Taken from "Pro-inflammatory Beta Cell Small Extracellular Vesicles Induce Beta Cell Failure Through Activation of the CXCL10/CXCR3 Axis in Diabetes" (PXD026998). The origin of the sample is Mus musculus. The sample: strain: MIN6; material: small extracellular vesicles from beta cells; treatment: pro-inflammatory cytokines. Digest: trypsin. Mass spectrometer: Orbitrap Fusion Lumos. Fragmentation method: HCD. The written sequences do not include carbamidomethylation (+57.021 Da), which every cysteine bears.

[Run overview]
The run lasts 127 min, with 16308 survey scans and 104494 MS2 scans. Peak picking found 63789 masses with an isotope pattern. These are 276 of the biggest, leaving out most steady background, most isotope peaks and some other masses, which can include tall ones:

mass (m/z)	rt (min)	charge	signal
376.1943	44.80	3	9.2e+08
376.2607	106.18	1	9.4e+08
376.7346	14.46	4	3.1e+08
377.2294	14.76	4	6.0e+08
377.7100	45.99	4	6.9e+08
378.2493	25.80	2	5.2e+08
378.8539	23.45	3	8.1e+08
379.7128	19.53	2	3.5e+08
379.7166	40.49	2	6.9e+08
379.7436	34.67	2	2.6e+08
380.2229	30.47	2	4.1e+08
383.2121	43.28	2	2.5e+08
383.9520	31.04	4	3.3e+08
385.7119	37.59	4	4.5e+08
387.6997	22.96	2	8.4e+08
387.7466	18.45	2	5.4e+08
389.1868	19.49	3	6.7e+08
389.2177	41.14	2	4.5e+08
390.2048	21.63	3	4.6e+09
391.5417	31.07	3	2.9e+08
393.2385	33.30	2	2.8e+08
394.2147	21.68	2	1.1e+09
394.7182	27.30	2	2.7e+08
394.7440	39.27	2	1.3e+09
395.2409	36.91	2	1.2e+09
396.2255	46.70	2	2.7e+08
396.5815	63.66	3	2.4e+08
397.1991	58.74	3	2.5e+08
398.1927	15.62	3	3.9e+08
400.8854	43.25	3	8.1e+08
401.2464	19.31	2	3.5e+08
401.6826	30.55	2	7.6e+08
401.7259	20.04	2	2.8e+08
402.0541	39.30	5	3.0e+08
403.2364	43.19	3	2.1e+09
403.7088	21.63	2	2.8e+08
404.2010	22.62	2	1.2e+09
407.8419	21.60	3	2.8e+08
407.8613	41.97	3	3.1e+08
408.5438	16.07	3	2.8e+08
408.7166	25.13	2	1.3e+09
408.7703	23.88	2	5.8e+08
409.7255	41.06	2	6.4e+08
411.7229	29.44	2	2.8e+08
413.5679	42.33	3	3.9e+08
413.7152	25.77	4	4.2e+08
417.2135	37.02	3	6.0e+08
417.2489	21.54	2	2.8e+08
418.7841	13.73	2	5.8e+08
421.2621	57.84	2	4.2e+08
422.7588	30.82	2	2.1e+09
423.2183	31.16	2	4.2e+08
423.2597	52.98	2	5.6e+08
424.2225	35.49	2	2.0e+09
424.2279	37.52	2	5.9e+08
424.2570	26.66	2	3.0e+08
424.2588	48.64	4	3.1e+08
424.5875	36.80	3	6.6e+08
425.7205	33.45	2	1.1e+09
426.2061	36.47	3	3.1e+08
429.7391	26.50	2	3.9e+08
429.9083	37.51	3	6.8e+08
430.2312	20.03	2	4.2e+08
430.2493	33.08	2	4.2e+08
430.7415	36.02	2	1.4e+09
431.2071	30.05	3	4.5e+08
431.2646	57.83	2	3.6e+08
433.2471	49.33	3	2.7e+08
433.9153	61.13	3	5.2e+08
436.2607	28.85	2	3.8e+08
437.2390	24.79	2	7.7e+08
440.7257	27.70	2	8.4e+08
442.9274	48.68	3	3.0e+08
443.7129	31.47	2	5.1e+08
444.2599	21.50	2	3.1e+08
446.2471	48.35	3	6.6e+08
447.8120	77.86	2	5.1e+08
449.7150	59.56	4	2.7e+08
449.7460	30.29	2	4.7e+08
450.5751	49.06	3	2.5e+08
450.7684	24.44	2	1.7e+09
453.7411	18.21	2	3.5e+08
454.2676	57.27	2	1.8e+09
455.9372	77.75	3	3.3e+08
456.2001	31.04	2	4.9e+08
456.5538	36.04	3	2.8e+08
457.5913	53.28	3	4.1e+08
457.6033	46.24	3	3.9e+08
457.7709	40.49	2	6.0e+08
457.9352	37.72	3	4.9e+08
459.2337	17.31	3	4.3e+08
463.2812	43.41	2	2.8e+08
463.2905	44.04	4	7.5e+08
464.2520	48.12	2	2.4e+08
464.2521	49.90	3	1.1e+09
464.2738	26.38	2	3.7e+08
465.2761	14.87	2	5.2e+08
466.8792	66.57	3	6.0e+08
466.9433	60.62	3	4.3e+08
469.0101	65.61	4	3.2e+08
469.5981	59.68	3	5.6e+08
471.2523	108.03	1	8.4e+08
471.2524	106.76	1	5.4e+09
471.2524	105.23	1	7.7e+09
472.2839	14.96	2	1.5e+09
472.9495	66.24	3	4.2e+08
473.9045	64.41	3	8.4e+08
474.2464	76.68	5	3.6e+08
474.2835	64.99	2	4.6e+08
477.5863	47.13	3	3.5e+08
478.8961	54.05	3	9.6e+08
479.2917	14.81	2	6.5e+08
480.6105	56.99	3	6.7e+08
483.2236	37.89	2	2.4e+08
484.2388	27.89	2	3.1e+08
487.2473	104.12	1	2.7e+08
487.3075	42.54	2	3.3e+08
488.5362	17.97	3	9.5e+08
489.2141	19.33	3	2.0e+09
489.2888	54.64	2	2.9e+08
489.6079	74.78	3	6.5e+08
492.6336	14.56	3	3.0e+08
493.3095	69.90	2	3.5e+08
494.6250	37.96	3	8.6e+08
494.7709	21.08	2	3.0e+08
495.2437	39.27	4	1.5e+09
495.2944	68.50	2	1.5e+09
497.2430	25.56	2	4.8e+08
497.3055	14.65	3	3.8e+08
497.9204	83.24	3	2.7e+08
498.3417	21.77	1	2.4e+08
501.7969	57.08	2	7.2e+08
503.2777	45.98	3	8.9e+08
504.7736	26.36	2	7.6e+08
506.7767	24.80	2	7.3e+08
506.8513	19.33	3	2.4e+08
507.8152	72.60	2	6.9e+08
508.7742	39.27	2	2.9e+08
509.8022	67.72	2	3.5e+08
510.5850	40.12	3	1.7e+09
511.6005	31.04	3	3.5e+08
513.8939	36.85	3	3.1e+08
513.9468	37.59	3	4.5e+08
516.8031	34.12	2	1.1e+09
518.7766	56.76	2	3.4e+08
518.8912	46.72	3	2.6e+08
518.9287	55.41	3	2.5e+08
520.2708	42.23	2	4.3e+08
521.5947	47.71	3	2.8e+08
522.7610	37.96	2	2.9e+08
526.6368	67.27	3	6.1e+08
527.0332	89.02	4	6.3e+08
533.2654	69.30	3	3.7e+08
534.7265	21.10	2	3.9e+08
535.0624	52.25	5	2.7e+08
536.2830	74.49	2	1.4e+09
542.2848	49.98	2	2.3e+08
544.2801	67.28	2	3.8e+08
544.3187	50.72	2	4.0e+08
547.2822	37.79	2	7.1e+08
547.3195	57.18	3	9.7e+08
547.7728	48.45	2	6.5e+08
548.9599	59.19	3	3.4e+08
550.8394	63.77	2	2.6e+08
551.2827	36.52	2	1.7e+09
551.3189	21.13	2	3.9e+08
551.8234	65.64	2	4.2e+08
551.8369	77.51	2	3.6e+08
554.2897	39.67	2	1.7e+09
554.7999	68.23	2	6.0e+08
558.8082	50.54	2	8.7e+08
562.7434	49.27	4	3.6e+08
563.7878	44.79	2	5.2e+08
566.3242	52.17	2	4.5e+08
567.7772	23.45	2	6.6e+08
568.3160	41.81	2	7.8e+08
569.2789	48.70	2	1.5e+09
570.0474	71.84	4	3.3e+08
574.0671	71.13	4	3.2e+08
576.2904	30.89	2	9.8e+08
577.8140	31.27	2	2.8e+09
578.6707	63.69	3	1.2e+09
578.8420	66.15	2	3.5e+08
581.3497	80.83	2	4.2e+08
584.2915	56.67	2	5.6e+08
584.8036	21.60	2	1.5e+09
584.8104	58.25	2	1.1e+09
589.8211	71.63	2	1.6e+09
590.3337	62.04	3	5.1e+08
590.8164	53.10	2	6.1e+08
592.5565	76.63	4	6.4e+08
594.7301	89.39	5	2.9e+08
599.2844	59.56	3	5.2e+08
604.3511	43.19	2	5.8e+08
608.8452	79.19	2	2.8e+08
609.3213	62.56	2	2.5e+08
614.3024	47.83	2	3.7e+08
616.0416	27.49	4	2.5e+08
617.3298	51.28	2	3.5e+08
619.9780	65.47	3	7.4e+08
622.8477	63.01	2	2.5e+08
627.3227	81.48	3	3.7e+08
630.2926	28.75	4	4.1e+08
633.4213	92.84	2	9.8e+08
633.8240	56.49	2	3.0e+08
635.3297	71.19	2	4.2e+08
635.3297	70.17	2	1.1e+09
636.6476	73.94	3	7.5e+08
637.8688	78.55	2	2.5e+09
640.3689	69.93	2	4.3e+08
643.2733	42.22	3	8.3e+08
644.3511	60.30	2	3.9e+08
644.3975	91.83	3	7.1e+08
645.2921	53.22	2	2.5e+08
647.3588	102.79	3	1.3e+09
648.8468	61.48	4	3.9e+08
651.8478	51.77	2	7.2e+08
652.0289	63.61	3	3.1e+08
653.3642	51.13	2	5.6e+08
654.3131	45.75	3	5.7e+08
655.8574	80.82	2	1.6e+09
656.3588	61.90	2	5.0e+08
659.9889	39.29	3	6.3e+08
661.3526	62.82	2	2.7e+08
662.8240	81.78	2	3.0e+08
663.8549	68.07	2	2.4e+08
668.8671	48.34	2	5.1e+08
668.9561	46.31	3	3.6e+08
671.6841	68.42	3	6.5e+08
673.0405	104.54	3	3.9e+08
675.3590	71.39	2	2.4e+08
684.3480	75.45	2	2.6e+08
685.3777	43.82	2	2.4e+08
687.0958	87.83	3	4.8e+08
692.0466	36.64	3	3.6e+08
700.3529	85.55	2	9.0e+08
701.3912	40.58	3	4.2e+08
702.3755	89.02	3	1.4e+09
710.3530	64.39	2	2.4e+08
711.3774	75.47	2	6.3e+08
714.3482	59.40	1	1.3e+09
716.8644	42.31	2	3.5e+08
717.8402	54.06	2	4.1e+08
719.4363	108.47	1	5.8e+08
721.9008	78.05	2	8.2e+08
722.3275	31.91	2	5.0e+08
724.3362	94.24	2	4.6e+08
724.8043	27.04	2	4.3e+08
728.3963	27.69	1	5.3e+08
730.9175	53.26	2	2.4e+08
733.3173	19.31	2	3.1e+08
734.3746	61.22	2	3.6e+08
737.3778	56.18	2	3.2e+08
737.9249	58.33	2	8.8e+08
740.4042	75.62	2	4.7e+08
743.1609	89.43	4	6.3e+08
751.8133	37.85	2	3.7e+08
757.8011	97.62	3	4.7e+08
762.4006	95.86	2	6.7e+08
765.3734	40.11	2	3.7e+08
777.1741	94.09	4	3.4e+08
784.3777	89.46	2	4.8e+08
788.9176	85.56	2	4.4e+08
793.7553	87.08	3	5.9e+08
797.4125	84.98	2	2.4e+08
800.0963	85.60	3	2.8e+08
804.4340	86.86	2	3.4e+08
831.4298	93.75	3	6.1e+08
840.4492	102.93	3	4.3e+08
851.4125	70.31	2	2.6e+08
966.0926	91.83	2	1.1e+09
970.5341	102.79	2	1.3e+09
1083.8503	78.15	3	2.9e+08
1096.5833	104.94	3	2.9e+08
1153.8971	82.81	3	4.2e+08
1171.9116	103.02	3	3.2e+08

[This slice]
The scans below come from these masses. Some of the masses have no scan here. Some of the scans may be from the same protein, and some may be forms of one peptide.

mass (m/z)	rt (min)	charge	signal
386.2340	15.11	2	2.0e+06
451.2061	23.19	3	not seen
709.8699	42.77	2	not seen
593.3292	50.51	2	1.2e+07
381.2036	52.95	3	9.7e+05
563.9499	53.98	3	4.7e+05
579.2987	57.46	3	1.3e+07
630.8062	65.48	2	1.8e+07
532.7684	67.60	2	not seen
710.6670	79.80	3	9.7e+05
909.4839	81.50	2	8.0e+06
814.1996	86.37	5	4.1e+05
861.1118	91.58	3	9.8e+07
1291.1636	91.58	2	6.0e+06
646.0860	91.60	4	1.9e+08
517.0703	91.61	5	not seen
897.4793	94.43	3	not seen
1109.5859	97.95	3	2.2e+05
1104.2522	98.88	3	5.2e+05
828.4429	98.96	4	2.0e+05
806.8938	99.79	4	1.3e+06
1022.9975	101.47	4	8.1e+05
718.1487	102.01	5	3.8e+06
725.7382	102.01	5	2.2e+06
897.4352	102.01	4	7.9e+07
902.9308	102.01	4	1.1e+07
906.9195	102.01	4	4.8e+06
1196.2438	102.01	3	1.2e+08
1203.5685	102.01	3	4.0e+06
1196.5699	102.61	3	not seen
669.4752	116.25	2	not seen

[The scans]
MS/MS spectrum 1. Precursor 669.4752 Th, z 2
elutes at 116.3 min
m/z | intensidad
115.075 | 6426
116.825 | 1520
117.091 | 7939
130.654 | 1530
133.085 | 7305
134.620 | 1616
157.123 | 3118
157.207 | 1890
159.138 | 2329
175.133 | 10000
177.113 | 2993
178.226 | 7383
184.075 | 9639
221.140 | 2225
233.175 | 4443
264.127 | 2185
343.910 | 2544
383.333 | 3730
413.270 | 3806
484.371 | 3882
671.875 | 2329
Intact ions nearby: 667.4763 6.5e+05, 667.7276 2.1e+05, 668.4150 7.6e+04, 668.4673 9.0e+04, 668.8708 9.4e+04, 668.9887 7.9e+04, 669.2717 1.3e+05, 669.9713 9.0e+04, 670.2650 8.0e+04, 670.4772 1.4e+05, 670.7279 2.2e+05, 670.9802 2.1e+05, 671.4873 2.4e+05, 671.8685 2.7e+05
Best match: unidentified

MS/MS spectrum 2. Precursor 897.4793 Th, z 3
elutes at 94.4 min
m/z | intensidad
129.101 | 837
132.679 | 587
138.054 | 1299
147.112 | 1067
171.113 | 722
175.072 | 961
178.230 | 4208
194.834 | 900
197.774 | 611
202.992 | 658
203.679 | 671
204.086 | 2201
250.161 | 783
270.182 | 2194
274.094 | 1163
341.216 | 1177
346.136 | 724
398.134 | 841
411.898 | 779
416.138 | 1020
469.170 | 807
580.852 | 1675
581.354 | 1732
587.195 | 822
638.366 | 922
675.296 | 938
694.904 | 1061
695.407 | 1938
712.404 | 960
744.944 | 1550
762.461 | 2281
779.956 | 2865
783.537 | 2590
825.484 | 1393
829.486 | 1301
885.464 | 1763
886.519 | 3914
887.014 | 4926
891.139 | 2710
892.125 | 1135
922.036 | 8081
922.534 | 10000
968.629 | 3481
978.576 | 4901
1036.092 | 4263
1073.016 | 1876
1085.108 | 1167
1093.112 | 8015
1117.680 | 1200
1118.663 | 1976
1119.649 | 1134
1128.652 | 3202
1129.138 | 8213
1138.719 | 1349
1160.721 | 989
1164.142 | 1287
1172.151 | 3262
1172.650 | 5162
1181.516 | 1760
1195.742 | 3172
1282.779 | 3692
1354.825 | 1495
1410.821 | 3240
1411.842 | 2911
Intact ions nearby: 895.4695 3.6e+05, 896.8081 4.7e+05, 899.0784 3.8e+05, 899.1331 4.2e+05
Best match: SSGNSANDLANVAVIDGNRVLVTVFR isolated at M+2 - 0.90
From: Elongator complex protein 1 (Elp1, Q7TT37)
Annotated peaks: 175.072 b2 | 270.182 int. VAV | 346.136 b4 | 416.138 b5-17 | 580.852 y10^2 | 581.354 y10^2 iso1 | 638.366 y11^2 | 694.904 y12^2 | 695.407 y12^2 iso1 | 779.956 y14^2 | 829.486 y15^2 | 886.519 y16^2 | 887.014 y16^2 iso1 | 891.139 precursor-17^3 | 922.036 y17^2 | 922.534 y17^2 iso1 | 978.576 y18^2 | 1036.092 y19^2 | 1093.112 y20^2 | 1172.151 y22^2 | 1172.650 y22^2 iso1

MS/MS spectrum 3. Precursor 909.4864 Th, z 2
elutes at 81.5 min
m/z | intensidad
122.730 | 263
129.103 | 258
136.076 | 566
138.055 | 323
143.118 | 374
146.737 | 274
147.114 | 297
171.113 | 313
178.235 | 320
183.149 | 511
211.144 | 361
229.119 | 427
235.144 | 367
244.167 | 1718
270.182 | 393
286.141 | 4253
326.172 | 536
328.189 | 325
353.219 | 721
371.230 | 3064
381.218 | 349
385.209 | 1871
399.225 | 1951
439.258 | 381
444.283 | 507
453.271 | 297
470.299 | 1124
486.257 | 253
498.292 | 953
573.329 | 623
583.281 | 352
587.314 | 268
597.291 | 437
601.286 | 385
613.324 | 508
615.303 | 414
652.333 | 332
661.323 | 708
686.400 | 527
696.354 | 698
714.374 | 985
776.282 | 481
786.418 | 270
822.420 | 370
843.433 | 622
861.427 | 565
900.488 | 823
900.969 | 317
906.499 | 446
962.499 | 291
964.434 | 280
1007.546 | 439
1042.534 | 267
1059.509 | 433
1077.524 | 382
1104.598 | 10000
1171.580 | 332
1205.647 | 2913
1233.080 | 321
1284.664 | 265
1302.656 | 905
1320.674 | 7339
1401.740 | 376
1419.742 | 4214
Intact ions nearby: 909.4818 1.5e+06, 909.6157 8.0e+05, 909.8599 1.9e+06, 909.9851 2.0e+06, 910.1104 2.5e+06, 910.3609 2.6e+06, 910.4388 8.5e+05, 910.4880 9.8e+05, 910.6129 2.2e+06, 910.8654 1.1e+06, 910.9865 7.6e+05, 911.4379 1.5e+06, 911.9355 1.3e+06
Best match: LDGLVDTPTGYIESLPK - 0.99
From: Nucleosome assembly protein 1-like 1 (Nap1l1, P28656)
Annotated peaks: 129.103 y1-18 | 136.076 imm. Y | 143.118 int. GL-28 | 147.114 y1 | 171.113 int. GL | 183.149 int. LP-28 | 211.144 int. LP | 229.119 b2 | 244.167 y2 | 270.182 int. GLV | 286.141 b3 | 328.189 int. LVD | 371.230 a4 | 381.218 b4-18 | 385.209 int. DGLV | 399.225 b4 | 444.283 y4 | 470.299 a5 | 498.292 b5 | 573.329 y5 | 613.324 b6 | 652.333 y12-17^2 | 661.323 int. PTGYIE | 696.354 b7-18 | 714.374 b7 | 786.418 y15-18^2 | 900.969 precursor-17^2 | 906.499 y8 | 1007.546 y9 | 1104.598 y10 | 1205.647 y11 | 1302.656 y12-18 | 1320.674 y12 | 1401.740 y13-18 | 1419.742 y13

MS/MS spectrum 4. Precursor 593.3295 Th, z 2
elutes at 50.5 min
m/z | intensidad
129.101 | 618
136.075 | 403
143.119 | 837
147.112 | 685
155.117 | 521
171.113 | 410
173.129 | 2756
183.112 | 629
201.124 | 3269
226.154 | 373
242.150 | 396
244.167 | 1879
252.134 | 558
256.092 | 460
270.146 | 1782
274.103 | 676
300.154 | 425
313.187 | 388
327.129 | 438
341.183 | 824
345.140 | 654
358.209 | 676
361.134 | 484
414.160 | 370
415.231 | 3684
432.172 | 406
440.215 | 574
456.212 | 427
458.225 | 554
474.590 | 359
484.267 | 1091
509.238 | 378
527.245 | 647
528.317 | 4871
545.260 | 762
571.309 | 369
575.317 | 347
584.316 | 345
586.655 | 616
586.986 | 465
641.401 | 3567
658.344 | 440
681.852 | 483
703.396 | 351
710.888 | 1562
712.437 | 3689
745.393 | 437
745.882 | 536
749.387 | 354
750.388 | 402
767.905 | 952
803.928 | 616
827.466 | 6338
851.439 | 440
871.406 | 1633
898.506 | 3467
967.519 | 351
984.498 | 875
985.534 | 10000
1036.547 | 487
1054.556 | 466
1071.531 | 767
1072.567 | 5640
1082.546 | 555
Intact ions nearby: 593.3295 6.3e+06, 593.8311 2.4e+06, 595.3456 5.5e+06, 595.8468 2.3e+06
Best match: LSSADAILGNPK - 0.99
Annotated peaks: 129.101 y1-18 | 143.119 int. LG-28 | 147.112 y1 | 171.113 int. LG | 173.129 a2 | 183.112 b2-18 | 201.124 b2 | 226.154 y2-18 | 244.167 y2 | 256.092 int. SAD-18 | 270.146 b3-18 | 274.103 int. SAD | 300.154 int. DAI | 341.183 b4-18 | 345.140 int. SADA | 358.209 y3 | 361.134 int. SSAD | 415.231 y4 | 456.212 b5-18 | 484.267 y10-18^2 | 527.245 b6-18 | 528.317 y5 | 545.260 b6 | 641.401 y6 | 658.344 b7 | 712.437 y7 | 827.466 y8 | 898.506 y9 | 967.519 y10-18 | 985.534 y10 | 1054.556 y11-18 | 1072.567 y11

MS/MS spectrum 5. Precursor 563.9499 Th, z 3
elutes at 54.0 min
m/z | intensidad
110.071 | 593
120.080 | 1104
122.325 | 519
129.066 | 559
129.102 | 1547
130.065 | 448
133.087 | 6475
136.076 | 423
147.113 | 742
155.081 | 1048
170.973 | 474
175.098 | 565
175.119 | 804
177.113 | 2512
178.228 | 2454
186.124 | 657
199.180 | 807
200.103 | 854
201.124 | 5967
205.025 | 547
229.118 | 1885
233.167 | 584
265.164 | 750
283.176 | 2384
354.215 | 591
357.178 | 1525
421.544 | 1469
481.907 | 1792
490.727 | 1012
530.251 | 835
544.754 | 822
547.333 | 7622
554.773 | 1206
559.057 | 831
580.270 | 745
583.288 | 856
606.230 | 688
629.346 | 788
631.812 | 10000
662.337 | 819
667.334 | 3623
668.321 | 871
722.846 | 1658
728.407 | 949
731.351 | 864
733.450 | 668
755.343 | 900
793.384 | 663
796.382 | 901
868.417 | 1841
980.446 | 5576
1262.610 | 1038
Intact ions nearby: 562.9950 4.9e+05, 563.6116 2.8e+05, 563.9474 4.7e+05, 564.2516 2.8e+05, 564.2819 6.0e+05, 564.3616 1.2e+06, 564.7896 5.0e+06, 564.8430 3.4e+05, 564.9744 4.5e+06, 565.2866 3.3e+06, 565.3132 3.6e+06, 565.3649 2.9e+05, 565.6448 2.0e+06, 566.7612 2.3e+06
Best match: DIQAPGKPQCFCLR - 0.90
From: Elongator complex protein 1 (Elp1, Q7TT37)
Annotated peaks: 120.080 imm. F | 155.081 int. PG | 175.119 y1 | 186.124 int. GK | 200.103 int. QA | 201.124 a2 | 229.118 b2 | 283.176 int. PGK | 354.215 int. KPQ | 357.178 b3 | 490.727 y7^2 | 554.773 y8^2 | 583.288 y9^2 | 631.812 y10^2 | 667.334 y11^2 | 668.321 int. PGKPQC | 722.846 y12-17^2 | 731.351 y12^2 | 755.343 y5 | 980.446 y7 | 1262.610 y10

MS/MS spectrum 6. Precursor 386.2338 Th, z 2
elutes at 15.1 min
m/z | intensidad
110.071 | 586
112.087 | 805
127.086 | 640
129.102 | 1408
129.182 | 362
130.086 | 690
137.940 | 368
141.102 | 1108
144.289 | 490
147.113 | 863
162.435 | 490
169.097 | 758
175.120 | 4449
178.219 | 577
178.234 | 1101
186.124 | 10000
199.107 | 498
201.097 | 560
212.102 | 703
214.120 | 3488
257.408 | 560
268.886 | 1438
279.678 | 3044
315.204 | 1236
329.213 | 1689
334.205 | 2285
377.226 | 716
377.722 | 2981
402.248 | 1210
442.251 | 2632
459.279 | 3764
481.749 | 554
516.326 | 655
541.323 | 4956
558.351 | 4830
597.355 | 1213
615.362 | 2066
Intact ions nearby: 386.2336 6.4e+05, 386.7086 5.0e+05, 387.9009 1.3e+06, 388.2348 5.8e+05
Best match: NVVGARR - 0.65
Annotated peaks: 112.087 imm. R-17 | 175.120 y1 | 186.124 a2 | 214.120 b2 | 279.678 y5^2 | 329.213 y6^2 | 377.226 precursor-18^2 | 377.722 precursor-17^2 | 442.251 y4-17 | 459.279 y4 | 541.323 y5-17 | 558.351 y5 | 597.355 b6

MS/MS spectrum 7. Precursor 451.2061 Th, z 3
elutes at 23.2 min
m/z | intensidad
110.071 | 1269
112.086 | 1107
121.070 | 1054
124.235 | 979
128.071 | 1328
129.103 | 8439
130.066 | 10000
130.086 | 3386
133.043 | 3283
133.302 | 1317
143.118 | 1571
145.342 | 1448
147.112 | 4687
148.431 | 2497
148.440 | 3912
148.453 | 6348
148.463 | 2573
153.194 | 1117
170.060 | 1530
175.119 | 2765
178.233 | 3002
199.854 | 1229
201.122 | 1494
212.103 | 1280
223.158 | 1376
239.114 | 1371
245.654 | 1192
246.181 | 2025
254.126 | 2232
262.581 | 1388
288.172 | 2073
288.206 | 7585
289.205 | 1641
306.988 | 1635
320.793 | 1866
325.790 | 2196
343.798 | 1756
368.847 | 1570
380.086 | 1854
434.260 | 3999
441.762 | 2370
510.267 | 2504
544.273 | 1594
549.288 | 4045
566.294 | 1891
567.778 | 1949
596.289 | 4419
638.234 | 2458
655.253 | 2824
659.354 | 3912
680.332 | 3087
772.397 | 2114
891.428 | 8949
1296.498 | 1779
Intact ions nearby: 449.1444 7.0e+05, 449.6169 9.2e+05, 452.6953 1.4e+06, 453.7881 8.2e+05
Best match: CGDKPNMDSTVK - 0.99
From: Elongator complex protein 1 (Elp1, Q7TT37)
Annotated peaks: 129.103 y1-18 | 130.086 y1-17 | 133.043 a1 | 147.112 y1 | 246.181 y2 | 434.260 y4 | 510.267 y9^2 | 549.288 y5 | 567.778 y10^2 | 596.289 y11^2 | 655.253 b6-17 | 680.332 y6 | 891.428 y8

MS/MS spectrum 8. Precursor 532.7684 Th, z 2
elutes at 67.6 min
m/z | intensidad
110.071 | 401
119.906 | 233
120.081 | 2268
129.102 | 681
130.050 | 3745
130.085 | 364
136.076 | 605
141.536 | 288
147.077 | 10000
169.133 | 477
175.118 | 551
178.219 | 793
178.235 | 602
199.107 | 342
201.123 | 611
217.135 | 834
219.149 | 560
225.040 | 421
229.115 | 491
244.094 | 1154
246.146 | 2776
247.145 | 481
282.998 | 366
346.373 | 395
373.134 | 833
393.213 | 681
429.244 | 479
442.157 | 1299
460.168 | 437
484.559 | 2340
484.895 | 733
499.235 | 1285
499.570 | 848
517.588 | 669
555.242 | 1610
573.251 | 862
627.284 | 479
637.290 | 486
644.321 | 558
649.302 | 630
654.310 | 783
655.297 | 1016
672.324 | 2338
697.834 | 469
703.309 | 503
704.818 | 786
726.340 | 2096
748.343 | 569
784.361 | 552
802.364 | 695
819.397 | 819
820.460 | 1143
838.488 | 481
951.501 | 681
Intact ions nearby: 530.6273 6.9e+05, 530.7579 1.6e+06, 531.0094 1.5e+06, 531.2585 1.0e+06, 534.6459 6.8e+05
Best match: NEESLVFVQ - 0.99
Annotated peaks: 120.081 imm. F | 130.050 y1-17 | 147.077 y1 | 201.123 int. SL | 219.149 int. VF-28 | 229.115 y2-17 | 244.094 b2 | 246.146 y2 | 247.145 int. VF | 373.134 b3 | 393.213 y3 | 442.157 b4-18 | 460.168 b4 | 555.242 b5-18 | 573.251 b5 | 654.310 b6-18 | 655.297 b6-17 | 672.324 b6 | 802.364 b7-17 | 819.397 b7

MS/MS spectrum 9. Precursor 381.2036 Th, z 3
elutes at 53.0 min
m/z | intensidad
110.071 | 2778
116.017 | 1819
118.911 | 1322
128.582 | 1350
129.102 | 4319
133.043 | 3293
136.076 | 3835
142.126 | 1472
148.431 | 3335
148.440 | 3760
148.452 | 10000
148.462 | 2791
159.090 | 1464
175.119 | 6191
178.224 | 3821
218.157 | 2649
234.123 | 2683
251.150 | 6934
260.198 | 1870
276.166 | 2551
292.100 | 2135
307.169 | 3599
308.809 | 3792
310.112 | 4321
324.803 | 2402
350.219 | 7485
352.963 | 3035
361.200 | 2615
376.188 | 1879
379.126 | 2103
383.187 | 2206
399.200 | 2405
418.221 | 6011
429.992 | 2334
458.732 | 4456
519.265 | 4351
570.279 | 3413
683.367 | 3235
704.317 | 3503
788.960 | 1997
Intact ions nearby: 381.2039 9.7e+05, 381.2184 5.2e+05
Best match: LHVLCTGWR - 0.99
From: Elongator complex protein 1 (Elp1, Q7TT37)
Annotated peaks: 110.071 imm. H | 133.043 imm. C(cam) | 159.090 imm. W | 175.119 y1 | 251.150 b2 | 350.219 b3 | 361.200 y2 | 418.221 y3 | 519.265 y4

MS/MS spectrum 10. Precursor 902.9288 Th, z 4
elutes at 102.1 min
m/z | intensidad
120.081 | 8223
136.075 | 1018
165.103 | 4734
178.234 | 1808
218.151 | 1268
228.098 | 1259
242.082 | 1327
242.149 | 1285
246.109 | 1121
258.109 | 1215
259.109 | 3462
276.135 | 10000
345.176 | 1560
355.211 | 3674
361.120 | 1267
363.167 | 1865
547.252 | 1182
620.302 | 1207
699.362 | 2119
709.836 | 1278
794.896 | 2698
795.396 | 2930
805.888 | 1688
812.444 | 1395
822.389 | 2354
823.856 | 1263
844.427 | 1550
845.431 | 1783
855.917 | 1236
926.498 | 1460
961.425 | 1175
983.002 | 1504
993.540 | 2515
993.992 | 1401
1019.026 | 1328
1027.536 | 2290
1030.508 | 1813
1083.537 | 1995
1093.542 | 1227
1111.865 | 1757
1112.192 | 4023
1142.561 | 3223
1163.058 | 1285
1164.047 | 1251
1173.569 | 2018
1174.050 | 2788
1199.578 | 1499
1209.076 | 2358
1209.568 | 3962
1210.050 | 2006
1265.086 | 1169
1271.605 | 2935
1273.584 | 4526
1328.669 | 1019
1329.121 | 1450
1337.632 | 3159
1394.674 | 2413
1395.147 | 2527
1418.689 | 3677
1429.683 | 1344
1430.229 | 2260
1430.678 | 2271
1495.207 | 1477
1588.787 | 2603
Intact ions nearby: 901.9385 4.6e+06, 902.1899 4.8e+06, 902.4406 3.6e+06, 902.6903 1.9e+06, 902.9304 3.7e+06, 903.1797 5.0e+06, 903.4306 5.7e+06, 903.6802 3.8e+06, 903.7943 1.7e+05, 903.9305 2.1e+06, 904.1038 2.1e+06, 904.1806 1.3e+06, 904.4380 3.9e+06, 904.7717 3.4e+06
Best match: FQSSAVMALQEACEAYLVGLFEDTNLCAIHAK and a sodium ion in place of a proton (+21.982 Da), position not fixed by the fragments - 0.90
From: Histone H3.1 (H3c1, P68433)
Annotated peaks: 120.081 imm. F | 136.075 imm. Y | 218.151 y2 | 228.098 int. SSA-18 | 242.149 int. LQ | 246.109 int. SSA | 258.109 int. QE | 259.109 b2-17 | 276.135 b2 | 345.176 int. SSAV | 355.211 y3 | 361.120 int. EAC | 363.167 b3 | 620.302 b6 | 699.362 y6 | 709.836 y12^2 | 794.896 y14^2 | 795.396 y14^2 iso1 | 812.444 y7 | 822.389 b8 | 844.427 y15^2 | 926.498 y8 | 1027.536 y9 | 1093.542 y19^2 | 1111.865 y30^3 | 1112.192 y30^3 iso1 | 1142.561 y10 | 1173.569 y20^2 | 1209.076 y21^2 | 1209.568 y21^2 iso1 | 1265.086 y22-17^2 | 1271.605 y11 | 1273.584 y22^2 | 1329.121 y23-17^2 | 1337.632 y23^2 | 1418.689 y12 | 1429.683 y25^2 | 1495.207 y26^2 | 1588.787 y14

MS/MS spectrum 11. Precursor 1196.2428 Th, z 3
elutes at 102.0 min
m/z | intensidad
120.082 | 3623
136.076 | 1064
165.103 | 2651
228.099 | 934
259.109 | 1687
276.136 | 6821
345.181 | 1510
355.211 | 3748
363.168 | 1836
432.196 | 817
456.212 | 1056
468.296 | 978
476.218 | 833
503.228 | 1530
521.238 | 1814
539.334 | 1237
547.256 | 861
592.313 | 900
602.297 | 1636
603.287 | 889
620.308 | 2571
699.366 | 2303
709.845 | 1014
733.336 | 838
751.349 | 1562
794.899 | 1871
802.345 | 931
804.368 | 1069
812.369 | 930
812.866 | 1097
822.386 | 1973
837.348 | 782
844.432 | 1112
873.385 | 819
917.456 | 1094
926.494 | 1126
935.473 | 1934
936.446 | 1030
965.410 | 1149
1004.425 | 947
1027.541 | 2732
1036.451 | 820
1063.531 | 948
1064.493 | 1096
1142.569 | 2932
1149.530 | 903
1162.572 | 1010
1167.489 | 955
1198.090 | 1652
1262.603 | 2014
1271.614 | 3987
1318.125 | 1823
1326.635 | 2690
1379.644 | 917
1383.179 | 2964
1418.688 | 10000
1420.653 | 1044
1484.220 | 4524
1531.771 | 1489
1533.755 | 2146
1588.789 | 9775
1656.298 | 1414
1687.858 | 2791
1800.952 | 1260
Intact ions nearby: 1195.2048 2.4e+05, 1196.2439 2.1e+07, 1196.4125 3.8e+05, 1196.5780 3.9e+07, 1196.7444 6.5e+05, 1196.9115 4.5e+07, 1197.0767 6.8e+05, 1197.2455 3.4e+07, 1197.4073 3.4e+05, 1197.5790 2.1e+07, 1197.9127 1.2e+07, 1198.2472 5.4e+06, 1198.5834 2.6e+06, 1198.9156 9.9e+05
Against scan 10, this peptide measures about 21.98 Da lighter. Shared peaks include scan 10's y9, y10, y11, y12, y12^2, y14, y14^2 and y15^2. Moved by the same mass, divided by the ion's charge: scan 10's y20^2 to 1162.572, y21^2 to 1198.090, y22^2 to 1262.603, y23^2 to 1326.635, y26^2 to 1484.220.
Best match: FQSSAVMALQEACEAYLVGLFEDTNLCAIHAK - 0.99
From: Histone H3.1 (H3c1, P68433)
Annotated peaks: 120.082 imm. F | 136.076 imm. Y | 259.109 b2-17 | 276.136 b2 | 345.181 int. SSAV | 355.211 y3 | 363.168 b3 | 468.296 y4 | 503.228 b5-18 | 521.238 b5 | 539.334 y5 | 592.313 a6 | 602.297 b6-18 | 603.287 b6-17 | 620.308 b6 | 699.366 y6 | 709.845 y12^2 | 733.336 b7-18 | 751.349 b7 | 794.899 y14^2 | 804.368 b8-18 | 822.386 b8 | 844.432 y15^2 | 917.456 b9-18 | 926.494 y8 | 935.473 b9 | 1027.541 y9 | 1063.531 b10 | 1142.569 y10 | 1162.572 y20^2 | 1198.090 y21^2 | 1262.603 y22^2 | 1271.614 y11 | 1318.125 y23-17^2 | 1326.635 y23^2 | 1383.179 y24^2 | 1418.688 y12 | 1484.220 y26^2 | 1531.771 y13 | 1533.755 y27^2 | 1588.789 y14 | 1656.298 y30^2 | 1687.858 y15 | 1800.952 y16

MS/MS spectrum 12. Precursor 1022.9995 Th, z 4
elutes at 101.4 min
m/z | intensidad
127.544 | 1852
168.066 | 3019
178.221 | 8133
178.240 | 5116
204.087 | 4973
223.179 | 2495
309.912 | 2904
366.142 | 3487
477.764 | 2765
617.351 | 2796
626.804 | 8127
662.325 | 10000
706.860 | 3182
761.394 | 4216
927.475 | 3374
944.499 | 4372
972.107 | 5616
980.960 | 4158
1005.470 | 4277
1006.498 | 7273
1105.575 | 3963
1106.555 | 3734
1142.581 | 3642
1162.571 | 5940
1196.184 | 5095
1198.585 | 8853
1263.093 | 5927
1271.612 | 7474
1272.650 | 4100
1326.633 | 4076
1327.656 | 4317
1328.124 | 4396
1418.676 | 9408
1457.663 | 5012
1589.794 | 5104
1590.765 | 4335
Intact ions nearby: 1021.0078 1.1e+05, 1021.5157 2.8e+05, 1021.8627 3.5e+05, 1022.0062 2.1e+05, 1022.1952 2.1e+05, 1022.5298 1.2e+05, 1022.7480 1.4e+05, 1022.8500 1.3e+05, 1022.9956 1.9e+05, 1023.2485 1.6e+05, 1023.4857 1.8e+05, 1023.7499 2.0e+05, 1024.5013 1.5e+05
Best match: TDLRFQSSAVM[+15.9949]ALQEACEAYLVGLFEDTNLCAIHAK isolated at M+1 - 0.90
From: Histone H3.1 (H3c1, P68433)
Annotated peaks: 626.804 b11^2 | 662.325 b12^2 | 761.394 b6 | 1006.498 b9 | 1105.575 b10 | 1142.581 y10 | 1162.571 y20^2 | 1271.612 y11 | 1326.633 y23^2 | 1418.676 y12

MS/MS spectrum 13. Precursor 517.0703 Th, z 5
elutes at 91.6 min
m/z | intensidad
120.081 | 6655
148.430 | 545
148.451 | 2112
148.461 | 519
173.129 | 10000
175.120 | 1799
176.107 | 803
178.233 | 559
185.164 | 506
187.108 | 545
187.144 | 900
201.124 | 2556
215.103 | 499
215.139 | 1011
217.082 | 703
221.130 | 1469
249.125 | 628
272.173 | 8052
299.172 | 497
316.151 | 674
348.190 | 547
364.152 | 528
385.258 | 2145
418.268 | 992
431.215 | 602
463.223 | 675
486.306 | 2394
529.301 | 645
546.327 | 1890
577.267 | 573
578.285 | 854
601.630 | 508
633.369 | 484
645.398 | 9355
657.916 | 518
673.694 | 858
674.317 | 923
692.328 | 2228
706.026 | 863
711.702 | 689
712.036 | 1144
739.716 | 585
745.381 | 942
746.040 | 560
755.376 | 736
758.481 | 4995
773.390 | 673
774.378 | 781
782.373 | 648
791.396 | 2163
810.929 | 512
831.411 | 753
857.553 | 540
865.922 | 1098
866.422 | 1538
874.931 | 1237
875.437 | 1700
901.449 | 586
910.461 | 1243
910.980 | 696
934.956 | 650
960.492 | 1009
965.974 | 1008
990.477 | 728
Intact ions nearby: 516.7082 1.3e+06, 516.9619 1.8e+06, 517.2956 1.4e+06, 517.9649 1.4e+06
Best match: SLFTDVVAEKDLFHCVSFTLPR - 0.90
Annotated peaks: 120.081 imm. F | 173.129 a2 | 175.120 y1 | 187.108 int. VS | 187.144 int. TL-28 | 201.124 b2 | 215.103 int. DV | 215.139 int. TL | 217.082 int. TD | 221.130 int. FT-28 | 249.125 int. FT | 272.173 y2 | 316.151 int. TDV | 348.190 b3 | 364.152 int. FTD | 385.258 y3 | 463.223 int. FTDV | 486.306 y4 | 633.369 y5 | 711.702 y18^3 | 712.036 y18^3 iso1 | 745.381 y19^3 | 866.422 y14-17^2 | 874.931 y14^2 | 875.437 y14^2 iso1 | 901.449 y15-18^2 | 910.461 y15^2 | 965.974 b17-18^2

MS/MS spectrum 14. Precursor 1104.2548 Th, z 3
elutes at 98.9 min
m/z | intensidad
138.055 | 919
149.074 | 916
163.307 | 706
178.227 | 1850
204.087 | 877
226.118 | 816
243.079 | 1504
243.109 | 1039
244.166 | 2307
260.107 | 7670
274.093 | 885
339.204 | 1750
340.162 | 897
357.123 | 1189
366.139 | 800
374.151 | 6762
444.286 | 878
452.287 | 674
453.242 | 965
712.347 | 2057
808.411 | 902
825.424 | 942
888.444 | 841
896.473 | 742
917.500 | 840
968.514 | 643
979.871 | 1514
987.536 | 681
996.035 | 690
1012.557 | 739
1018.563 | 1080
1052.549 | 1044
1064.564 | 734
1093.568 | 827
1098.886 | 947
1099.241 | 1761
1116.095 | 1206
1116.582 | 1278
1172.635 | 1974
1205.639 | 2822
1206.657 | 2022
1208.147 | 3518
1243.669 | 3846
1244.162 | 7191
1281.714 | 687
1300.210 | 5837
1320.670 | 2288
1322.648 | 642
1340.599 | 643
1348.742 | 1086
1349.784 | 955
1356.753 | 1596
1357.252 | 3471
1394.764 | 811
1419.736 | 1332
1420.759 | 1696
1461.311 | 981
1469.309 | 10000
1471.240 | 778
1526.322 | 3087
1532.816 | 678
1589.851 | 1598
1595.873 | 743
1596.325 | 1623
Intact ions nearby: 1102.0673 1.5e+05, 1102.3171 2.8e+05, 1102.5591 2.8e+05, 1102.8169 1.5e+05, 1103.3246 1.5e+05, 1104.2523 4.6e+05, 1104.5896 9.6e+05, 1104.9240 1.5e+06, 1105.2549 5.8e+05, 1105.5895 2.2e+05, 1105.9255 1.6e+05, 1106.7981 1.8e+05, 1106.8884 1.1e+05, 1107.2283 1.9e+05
Relative to scan 3, this peptide measures about 1492.78 Da heavier. The peaks in common include scan 3's y2, y4, y11, y12 and y13.
Best match: MQNPQILAALQERLDGLVDTPTGYIESLPK - 0.99
From: Nucleosome assembly protein 1-like 1 (Nap1l1, P28656)
Annotated peaks: 226.118 int. PQ | 243.079 b2-17 | 243.109 int. QN | 244.166 y2 | 260.107 b2 | 339.204 int. PQI | 340.162 int. QNP | 357.123 b3-17 | 374.151 b3 | 444.286 y4 | 452.287 int. PQIL | 712.347 b6 | 808.411 b7-17 | 825.424 b7 | 896.473 b8 | 979.871 y27^3 | 987.536 y18^2 | 996.035 b18^2 | 1116.095 y20^2 | 1172.635 y21^2 | 1205.639 y11 | 1208.147 y22^2 | 1243.669 y23^2 | 1244.162 y23^2 iso1 | 1300.210 y24^2 | 1320.670 y12 | 1356.753 y25^2 | 1357.252 y25^2 iso1 | 1419.736 y13 | 1420.759 y26^2 | 1469.309 y27^2 | 1526.322 y28^2 | 1532.816 y14 | 1589.851 y15

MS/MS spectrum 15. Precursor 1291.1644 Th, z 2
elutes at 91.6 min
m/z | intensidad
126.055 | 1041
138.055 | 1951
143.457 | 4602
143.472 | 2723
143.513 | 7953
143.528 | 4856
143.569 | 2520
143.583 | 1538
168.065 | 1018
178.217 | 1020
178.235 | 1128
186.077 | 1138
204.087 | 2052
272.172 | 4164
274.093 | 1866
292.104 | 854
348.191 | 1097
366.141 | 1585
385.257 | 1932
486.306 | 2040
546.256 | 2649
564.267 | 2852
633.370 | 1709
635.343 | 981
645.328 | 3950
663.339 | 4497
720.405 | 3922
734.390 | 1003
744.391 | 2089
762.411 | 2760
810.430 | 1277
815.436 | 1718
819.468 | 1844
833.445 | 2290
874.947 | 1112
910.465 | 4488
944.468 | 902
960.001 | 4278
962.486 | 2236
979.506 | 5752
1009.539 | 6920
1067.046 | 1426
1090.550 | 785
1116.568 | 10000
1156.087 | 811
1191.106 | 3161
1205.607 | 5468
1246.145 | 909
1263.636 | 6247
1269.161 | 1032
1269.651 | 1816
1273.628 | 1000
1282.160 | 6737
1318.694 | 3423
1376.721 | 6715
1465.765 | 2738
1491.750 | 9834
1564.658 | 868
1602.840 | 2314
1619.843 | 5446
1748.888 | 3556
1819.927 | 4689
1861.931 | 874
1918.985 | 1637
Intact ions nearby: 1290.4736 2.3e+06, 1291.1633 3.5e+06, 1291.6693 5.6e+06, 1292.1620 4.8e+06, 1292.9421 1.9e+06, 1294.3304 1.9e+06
The same neutral mass as scan 13, in a different charge state and at about the same time. The peaks in common include scan 13's b3, y2, y3, y4, y5, y14^2 and y15^2.
Best match: SLFTDVVAEKDLFHCVSFTLPR - 0.99
Annotated peaks: 272.172 y2 | 348.191 b3 | 385.257 y3 | 486.306 y4 | 546.256 b5-18 | 564.267 b5 | 633.370 y5 | 635.343 a6 | 645.328 b6-18 | 663.339 b6 | 720.405 y6 | 744.391 b7-18 | 762.411 b7 | 810.430 y13^2 | 815.436 b8-18 | 819.468 y7 | 833.445 b8 | 874.947 y14^2 | 910.465 y15^2 | 944.468 b9-18 | 960.001 y16^2 | 962.486 b9 | 979.506 y8 | 1009.539 y17^2 | 1067.046 y18^2 | 1116.568 y9 | 1191.106 y20^2 | 1205.607 b11 | 1263.636 y10 | 1282.160 precursor-18^2 | 1318.694 b12 | 1376.721 y11 | 1465.765 b13 | 1491.750 y12 | 1619.843 y13 | 1748.888 y14 | 1819.927 y15 | 1861.931 b16 | 1918.985 y16

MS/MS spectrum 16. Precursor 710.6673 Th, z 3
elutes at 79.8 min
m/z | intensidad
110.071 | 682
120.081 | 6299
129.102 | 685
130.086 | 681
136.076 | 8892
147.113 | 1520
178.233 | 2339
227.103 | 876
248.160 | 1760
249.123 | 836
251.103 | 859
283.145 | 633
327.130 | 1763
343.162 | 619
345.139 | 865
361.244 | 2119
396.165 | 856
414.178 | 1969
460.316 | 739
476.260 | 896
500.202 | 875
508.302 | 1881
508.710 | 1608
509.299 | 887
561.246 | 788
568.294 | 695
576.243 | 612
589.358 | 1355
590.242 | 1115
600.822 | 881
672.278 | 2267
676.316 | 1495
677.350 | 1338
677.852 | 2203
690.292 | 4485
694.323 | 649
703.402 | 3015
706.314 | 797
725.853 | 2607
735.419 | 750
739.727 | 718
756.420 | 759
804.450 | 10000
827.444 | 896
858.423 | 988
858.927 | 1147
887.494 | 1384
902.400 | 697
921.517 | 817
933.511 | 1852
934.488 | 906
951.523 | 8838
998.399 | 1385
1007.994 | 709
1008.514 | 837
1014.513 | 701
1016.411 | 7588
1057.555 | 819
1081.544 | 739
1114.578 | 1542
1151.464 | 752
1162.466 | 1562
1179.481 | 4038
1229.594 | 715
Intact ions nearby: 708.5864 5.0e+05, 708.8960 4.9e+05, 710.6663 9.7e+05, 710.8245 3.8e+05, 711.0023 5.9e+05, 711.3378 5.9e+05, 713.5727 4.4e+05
Best match: EFHFEPNDYFTNEVLTK - 0.99
From: Nucleosome assembly protein 1-like 1 (Nap1l1, P28656)
Annotated peaks: 110.071 imm. H | 120.081 imm. F | 129.102 y1-18 | 130.086 y1-17 | 136.076 imm. Y | 147.113 y1 | 227.103 int. EP | 248.160 y2 | 249.123 a2 | 327.130 int. PND | 343.162 int. NEV | 345.139 int. TNE | 361.244 y3 | 396.165 b3-18 | 414.178 b3 | 460.316 y4 | 476.260 y8^2 | 500.202 b8-17^2 | 508.710 b8^2 | 561.246 b4 | 589.358 y5 | 590.242 b9^2 | 672.278 b5-18 | 690.292 b5 | 703.402 y6 | 804.450 y7 | 933.511 y8-18 | 934.488 y8-17 | 951.523 y8 | 998.399 b8-18 | 1016.411 b8 | 1114.578 y9 | 1162.466 b9-17 | 1179.481 b9 | 1229.594 y10

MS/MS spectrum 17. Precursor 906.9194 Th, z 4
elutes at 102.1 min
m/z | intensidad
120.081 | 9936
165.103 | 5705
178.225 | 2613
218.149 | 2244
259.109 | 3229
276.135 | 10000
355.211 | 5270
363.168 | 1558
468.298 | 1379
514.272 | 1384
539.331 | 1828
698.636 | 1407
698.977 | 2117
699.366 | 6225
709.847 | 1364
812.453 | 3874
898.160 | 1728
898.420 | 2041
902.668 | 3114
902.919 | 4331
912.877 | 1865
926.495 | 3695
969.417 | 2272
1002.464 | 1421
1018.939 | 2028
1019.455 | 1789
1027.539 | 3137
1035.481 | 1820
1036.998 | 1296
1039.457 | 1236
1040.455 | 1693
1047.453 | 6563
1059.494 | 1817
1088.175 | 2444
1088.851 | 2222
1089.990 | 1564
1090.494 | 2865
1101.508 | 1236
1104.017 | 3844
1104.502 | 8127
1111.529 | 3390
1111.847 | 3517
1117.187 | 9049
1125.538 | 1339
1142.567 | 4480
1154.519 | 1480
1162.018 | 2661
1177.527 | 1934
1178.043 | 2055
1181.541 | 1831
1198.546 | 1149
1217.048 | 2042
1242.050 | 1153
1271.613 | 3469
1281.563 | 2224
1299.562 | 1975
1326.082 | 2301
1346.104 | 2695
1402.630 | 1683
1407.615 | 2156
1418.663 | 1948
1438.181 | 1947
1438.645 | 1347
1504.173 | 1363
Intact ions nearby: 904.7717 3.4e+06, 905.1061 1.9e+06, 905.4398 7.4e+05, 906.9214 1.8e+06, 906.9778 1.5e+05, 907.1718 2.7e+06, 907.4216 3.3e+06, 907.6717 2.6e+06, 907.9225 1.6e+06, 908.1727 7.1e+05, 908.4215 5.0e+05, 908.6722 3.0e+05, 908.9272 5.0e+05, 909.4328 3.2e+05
Against scan 11, this peptide measures about 37.94 Da heavier. Shared peaks include scan 11's y5, y6, y8, y9, y10, y11, y12 and y12^2. Shifted by that mass, divided by the ion's charge: that scan's y20^2 to 1181.541, y21^2 to 1217.048, y22^2 to 1281.563.
Best match: FQSSAVMALQEACEAYLVGLFEDTNLCAIHAK, carrying a potassium ion in place of a proton (+37.956 Da) at an undetermined site - 0.90
From: Histone H3.1 (H3c1, P68433)
Annotated peaks: 120.081 imm. F | 218.149 y2 | 259.109 b2-17 | 276.135 b2 | 355.211 y3 | 363.168 b3 | 468.298 y4 | 514.272 y9^2 | 539.331 y5 | 699.366 y6 | 709.847 y12^2 | 812.453 y7 | 902.668 precursor-17^4 | 902.919 precursor-17^4 iso1 | 926.495 y8 | 1002.464 y26^3 | 1027.539 y9 | 1035.481 y27^3 | 1088.175 y29^3 | 1101.508 y19^2 | 1117.187 y30^3 | 1125.538 y10-17 | 1142.567 y10 | 1181.541 y20^2 | 1217.048 y21^2 | 1271.613 y11 | 1281.563 y22^2 | 1418.663 y12

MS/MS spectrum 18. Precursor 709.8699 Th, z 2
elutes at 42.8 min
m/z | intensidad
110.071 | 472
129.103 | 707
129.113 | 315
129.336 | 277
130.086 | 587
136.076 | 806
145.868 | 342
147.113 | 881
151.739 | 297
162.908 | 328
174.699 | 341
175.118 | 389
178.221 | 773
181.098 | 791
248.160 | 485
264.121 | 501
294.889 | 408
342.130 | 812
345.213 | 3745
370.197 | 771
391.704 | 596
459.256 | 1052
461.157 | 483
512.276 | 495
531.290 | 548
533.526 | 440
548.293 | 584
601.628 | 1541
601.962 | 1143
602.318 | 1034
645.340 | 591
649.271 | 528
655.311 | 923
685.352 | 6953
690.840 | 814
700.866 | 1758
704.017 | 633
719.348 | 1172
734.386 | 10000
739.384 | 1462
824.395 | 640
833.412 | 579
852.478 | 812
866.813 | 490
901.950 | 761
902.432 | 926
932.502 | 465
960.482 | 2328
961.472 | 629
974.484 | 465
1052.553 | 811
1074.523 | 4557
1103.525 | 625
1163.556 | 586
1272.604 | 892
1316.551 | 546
Best match: VRYSLDPENPTK - 0.99
From: Large ribosomal subunit protein uL22 (Rpl17, Q9CPR4)
Annotated peaks: 129.103 y1-18 | 129.113 imm. R | 130.086 y1-17 | 136.076 imm. Y | 147.113 y1 | 248.160 y2 | 342.130 int. DPE | 345.213 y3 | 459.256 y4 | 685.352 y6 | 700.866 precursor-18^2 | 734.386 b6 | 960.482 b8 | 1074.523 b9 | 1163.556 y10
Further peaks fit a co-eluting peptide: YCHEVGPCAEALHAQVER (3+, m/z 709.33): 175.118 y1 | 461.157 b3 | 531.290 y4 | 739.384 y6 | 1052.553 y9

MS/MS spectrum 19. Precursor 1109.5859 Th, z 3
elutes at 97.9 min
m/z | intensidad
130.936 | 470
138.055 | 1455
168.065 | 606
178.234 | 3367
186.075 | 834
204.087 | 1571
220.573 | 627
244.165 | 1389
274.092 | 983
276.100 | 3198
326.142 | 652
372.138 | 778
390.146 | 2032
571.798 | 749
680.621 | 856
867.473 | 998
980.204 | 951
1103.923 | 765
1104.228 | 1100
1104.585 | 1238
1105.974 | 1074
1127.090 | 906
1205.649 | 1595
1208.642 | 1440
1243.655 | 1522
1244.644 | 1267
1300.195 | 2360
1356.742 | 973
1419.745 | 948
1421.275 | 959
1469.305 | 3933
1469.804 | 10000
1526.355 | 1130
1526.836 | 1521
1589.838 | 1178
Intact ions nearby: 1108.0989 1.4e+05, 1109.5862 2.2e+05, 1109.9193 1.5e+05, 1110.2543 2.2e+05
Relative to scan 14, this peptide measures about 15.99 Da heavier. The peaks in common include scan 14's y2, y11, y13, y15, y23^2, y24^2, y25^2 and y27^2. Shifted by that mass: scan 14's b2 to 276.100, b3 to 390.146.
Best match: M[+15.9949]QNPQILAALQERLDGLVDTPTGYIESLPK - 0.90
From: Nucleosome assembly protein 1-like 1 (Nap1l1, P28656)
Annotated peaks: 244.165 y2 | 276.100 b2 | 372.138 b3-18 | 390.146 b3 | 1103.923 precursor-17^3 | 1104.585 y10 | 1205.649 y11 | 1243.655 y23^2 | 1300.195 y24^2 | 1356.742 y25^2 | 1419.745 y13 | 1469.305 y27^2 | 1469.804 y27^2 iso1 | 1589.838 y15

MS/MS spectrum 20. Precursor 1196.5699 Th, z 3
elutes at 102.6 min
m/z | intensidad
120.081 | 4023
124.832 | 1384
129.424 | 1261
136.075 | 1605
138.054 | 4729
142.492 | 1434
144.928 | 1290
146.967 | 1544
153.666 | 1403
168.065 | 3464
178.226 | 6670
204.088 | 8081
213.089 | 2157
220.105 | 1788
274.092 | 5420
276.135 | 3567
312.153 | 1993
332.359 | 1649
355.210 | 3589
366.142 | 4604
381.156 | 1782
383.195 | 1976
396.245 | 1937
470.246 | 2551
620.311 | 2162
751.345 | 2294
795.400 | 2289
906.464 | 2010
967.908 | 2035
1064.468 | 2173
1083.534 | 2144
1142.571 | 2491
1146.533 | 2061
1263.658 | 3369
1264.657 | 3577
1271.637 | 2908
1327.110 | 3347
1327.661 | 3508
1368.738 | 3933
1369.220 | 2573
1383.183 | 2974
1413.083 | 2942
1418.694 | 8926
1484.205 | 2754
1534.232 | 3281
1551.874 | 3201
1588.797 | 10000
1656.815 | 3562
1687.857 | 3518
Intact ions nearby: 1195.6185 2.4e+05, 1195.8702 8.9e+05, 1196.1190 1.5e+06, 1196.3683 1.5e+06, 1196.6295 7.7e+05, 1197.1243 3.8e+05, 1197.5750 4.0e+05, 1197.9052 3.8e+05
Against scan 11, the neutral mass is about 0.98 Da heavier. Recurring here: scan 11's b6, b7, y3, y10, y11, y12, y14 and y15. Moved by the same mass, divided by the ion's charge: that scan's y23^2 to 1327.110, y27^2 to 1534.232, y30^2 to 1656.815.
Best match: FQSSAVMALQ[+0.9840]EACEAYLVGLFEDTNLCAIHAK - 0.60; alternatively FQSSAVMALQEACEAYLVGLFEDTNLCAIHAK isolated at M+1 - 0.20
The extra dalton could be deamidation or an isotope peak.
From: Histone H3.1 (H3c1, P68433), if the peptide is right
Annotated peaks, taking the likeliest candidate: 120.081 imm. F | 136.075 imm. Y | 276.135 b2 | 355.210 y3 | 620.311 b6 | 751.345 b7 | 1142.571 y10 | 1271.637 y11 | 1327.110 y23^2 | 1418.694 y12 | 1534.232 y27^2 | 1588.797 y14 | 1656.815 y30^2 | 1687.857 y15

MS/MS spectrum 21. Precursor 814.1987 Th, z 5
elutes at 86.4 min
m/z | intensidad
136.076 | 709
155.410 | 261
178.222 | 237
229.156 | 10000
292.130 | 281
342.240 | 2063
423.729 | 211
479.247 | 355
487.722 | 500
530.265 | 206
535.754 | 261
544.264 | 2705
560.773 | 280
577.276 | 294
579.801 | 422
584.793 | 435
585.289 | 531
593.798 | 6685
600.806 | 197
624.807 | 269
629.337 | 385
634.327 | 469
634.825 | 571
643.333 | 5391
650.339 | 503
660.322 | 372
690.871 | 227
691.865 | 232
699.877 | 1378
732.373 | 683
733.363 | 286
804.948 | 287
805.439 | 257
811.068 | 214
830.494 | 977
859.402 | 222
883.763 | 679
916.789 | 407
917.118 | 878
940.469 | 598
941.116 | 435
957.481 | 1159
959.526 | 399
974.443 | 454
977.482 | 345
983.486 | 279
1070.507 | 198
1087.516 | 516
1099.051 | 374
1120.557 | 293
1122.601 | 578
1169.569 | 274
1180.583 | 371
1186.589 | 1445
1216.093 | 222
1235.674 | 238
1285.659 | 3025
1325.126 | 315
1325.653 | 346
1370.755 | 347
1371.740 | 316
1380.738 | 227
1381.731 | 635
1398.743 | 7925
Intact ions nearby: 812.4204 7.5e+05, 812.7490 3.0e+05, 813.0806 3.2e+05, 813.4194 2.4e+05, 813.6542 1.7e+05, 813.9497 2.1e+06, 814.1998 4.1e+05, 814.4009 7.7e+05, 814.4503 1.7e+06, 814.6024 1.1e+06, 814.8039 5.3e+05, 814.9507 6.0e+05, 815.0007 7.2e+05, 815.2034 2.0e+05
Best match: LYRPDSPQYQAVSMAYGEHLMQEHLYEPAGLVFAR - 0.90
From: Elongator complex protein 1 (Elp1, Q7TT37)
Annotated peaks: 136.076 imm. Y | 479.247 b8^2 | 560.773 b9^2 | 624.807 b10^2 | 660.322 b11^2 | 732.373 b6 | 811.068 y21^3 | 830.494 y8 | 883.763 y23^3 | 916.789 y24^3 | 917.118 y24^3 iso1 | 940.469 y25^3 | 957.481 b8 | 959.526 y9 | 1099.051 y19^2 | 1120.557 b9 | 1122.601 y10 | 1180.583 y20^2 | 1216.093 y21^2 | 1235.674 y11 | 1325.126 y23^2

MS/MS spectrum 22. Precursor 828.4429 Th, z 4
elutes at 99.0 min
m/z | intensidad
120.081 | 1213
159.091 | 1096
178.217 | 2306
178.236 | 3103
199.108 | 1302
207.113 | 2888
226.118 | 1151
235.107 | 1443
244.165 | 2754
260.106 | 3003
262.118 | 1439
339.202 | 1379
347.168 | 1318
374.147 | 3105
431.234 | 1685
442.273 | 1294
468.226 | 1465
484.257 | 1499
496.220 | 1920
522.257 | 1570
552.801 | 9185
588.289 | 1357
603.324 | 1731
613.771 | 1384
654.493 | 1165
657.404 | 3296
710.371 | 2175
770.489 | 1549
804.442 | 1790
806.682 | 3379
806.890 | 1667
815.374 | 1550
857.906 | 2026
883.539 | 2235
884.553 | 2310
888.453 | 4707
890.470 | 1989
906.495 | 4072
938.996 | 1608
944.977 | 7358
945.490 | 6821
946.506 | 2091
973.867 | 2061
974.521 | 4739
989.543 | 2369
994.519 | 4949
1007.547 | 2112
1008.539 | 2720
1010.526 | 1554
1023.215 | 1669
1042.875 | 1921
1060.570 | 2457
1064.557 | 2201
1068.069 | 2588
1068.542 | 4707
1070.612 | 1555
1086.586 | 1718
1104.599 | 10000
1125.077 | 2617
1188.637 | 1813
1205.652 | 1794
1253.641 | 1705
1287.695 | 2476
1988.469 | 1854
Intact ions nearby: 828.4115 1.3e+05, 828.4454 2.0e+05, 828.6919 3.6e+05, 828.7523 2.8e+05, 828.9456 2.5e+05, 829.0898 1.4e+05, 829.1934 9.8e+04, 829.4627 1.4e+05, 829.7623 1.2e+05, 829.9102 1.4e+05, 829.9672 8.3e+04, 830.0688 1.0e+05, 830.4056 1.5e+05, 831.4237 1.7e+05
Same neutral mass as scan 14, at another charge and at about the same time. The peaks in common include that scan's b2, b3, y2 and y11.
Best match: MQNPQILAALQERLDGLVDTPTGYIESLPK - 0.90
From: Nucleosome assembly protein 1-like 1 (Nap1l1, P28656)
Annotated peaks: 244.165 y2 | 260.106 b2 | 339.202 int. PQI | 374.147 b3 | 552.801 y10^2 | 603.324 y11^2 | 710.371 y13^2 | 906.495 y8 | 946.506 b17^2 | 1007.547 y9 | 1060.570 y29^3 | 1086.586 y10-18 | 1104.599 y10 | 1205.652 y11

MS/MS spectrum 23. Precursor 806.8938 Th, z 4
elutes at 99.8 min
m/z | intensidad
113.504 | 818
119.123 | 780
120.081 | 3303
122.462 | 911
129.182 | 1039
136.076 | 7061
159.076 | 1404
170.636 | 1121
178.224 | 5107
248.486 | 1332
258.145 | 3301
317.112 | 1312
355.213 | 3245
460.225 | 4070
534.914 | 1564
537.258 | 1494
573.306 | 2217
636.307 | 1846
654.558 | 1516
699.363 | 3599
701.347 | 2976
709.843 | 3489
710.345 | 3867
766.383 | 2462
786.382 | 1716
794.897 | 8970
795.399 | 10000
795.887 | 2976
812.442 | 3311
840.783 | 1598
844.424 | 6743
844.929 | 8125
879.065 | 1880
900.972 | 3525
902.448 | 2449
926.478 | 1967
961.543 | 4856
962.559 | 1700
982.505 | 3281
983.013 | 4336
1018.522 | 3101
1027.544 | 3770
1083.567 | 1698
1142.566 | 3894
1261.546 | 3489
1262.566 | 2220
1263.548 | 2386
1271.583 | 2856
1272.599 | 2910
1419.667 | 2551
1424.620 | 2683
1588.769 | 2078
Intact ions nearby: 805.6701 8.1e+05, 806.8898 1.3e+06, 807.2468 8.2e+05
Compared with scan 11, the neutral mass is about 362.16 Da lighter. Shared peaks include that scan's y6, y8, y9, y10, y12^2, y14, y14^2 and y15^2. Moved by the same mass: that scan's b5 to 159.076 (b2 here), b6 to 258.145 (b3 here), b8 to 460.225 (b5 here), b9 to 573.306 (b6 here).
Best match: SAVMALQEACEAYLVGLFEDTNLCAIHAK - 0.99
From: Histone H3.1 (H3c1, P68433)
Annotated peaks: 120.081 imm. F | 136.076 imm. Y | 159.076 b2 | 258.145 b3 | 355.213 y3 | 460.225 b5 | 573.306 b6 | 636.307 y11^2 | 699.363 y6 | 709.843 y12^2 | 710.345 y12^2 iso1 | 766.383 y13^2 | 786.382 y14-17^2 | 794.897 y14^2 | 795.399 y14^2 iso1 | 812.442 y7 | 844.424 y15^2 | 844.929 y15^2 iso1 | 900.972 y16^2 | 926.478 y8 | 982.505 y17^2 | 983.013 y17^2 iso1 | 1027.544 y9 | 1142.566 y10 | 1261.546 b12 | 1271.583 y11 | 1424.620 b13 | 1588.769 y14

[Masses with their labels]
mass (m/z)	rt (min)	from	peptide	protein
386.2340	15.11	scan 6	NVVGARR (uncertain)	-
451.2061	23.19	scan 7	CGDKPNMDSTVK	Elp1
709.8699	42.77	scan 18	VRYSLDPENPTK	Rpl17
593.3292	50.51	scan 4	LSSADAILGNPK	-
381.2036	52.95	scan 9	LHVLCTGWR	Elp1
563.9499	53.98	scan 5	DIQAPGKPQCFCLR	Elp1
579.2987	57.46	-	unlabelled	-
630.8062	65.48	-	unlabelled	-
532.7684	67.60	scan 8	NEESLVFVQ	-
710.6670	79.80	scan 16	EFHFEPNDYFTNEVLTK	Nap1l1
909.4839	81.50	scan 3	LDGLVDTPTGYIESLPK	Nap1l1
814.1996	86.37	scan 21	LYRPDSPQYQAVSMAYGEHLMQEHLYEPAGLVFAR	Elp1
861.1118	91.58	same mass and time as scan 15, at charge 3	SLFTDVVAEKDLFHCVSFTLPR	-
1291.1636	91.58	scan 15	SLFTDVVAEKDLFHCVSFTLPR	-
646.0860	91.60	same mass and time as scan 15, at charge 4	SLFTDVVAEKDLFHCVSFTLPR	-
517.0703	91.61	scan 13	SLFTDVVAEKDLFHCVSFTLPR	-
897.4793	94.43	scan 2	SSGNSANDLANVAVIDGNRVLVTVFR isolated at M+2	Elp1
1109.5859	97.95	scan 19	M[+15.9949]QNPQILAALQERLDGLVDTPTGYIESLPK	Nap1l1
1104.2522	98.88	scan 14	MQNPQILAALQERLDGLVDTPTGYIESLPK	Nap1l1
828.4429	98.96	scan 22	MQNPQILAALQERLDGLVDTPTGYIESLPK	Nap1l1
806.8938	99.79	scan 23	SAVMALQEACEAYLVGLFEDTNLCAIHAK	H3c1
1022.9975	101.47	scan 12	TDLRFQSSAVM[+15.9949]ALQEACEAYLVGLFEDTNLCAIHAK isolated at M+1	H3c1
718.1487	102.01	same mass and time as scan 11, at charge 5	FQSSAVMALQEACEAYLVGLFEDTNLCAIHAK	H3c1
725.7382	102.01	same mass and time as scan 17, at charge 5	FQSSAVMALQEACEAYLVGLFEDTNLCAIHAK with a potassium ion in place of a proton (+37.956 Da); the site is not settled	H3c1
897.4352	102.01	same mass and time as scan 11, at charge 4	FQSSAVMALQEACEAYLVGLFEDTNLCAIHAK	H3c1
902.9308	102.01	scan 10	FQSSAVMALQEACEAYLVGLFEDTNLCAIHAK and a sodium ion in place of a proton (+21.982 Da), position not fixed by the fragments	H3c1
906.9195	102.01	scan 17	FQSSAVMALQEACEAYLVGLFEDTNLCAIHAK plus a potassium ion in place of a proton (+37.956 Da), site not determined	H3c1
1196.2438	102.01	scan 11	FQSSAVMALQEACEAYLVGLFEDTNLCAIHAK	H3c1
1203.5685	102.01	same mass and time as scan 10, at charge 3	FQSSAVMALQEACEAYLVGLFEDTNLCAIHAK + a sodium ion in place of a proton (+21.982 Da) (site open)	H3c1
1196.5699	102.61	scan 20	FQSSAVMALQ[+0.9840]EACEAYLVGLFEDTNLCAIHAK (uncertain)	H3c1, if the peptide is right
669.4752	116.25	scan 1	unlabelled	-

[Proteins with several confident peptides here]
- Scans 2, 5, 7, 9 and 21: 5 peptides of Elongator complex protein 1 (Elp1, Q7TT37). These scans cover residues 14-27, 359-367, 380-405, 451-462 and 978-1012 of its 1333 residues.
- Scans 3, 14, 16, 19 and 22: 3 peptides of Nucleosome assembly protein 1-like 1 (Nap1l1, P28656). These scans cover residues 43-72 and 215-231 of its 391 residues.
- Scans 10, 11, 12, 17 and 23: 3 peptides of Histone H3.1 (H3c1, P68433). These scans cover residues 81-116 of its 136 residues. Scan 20 may belong here too.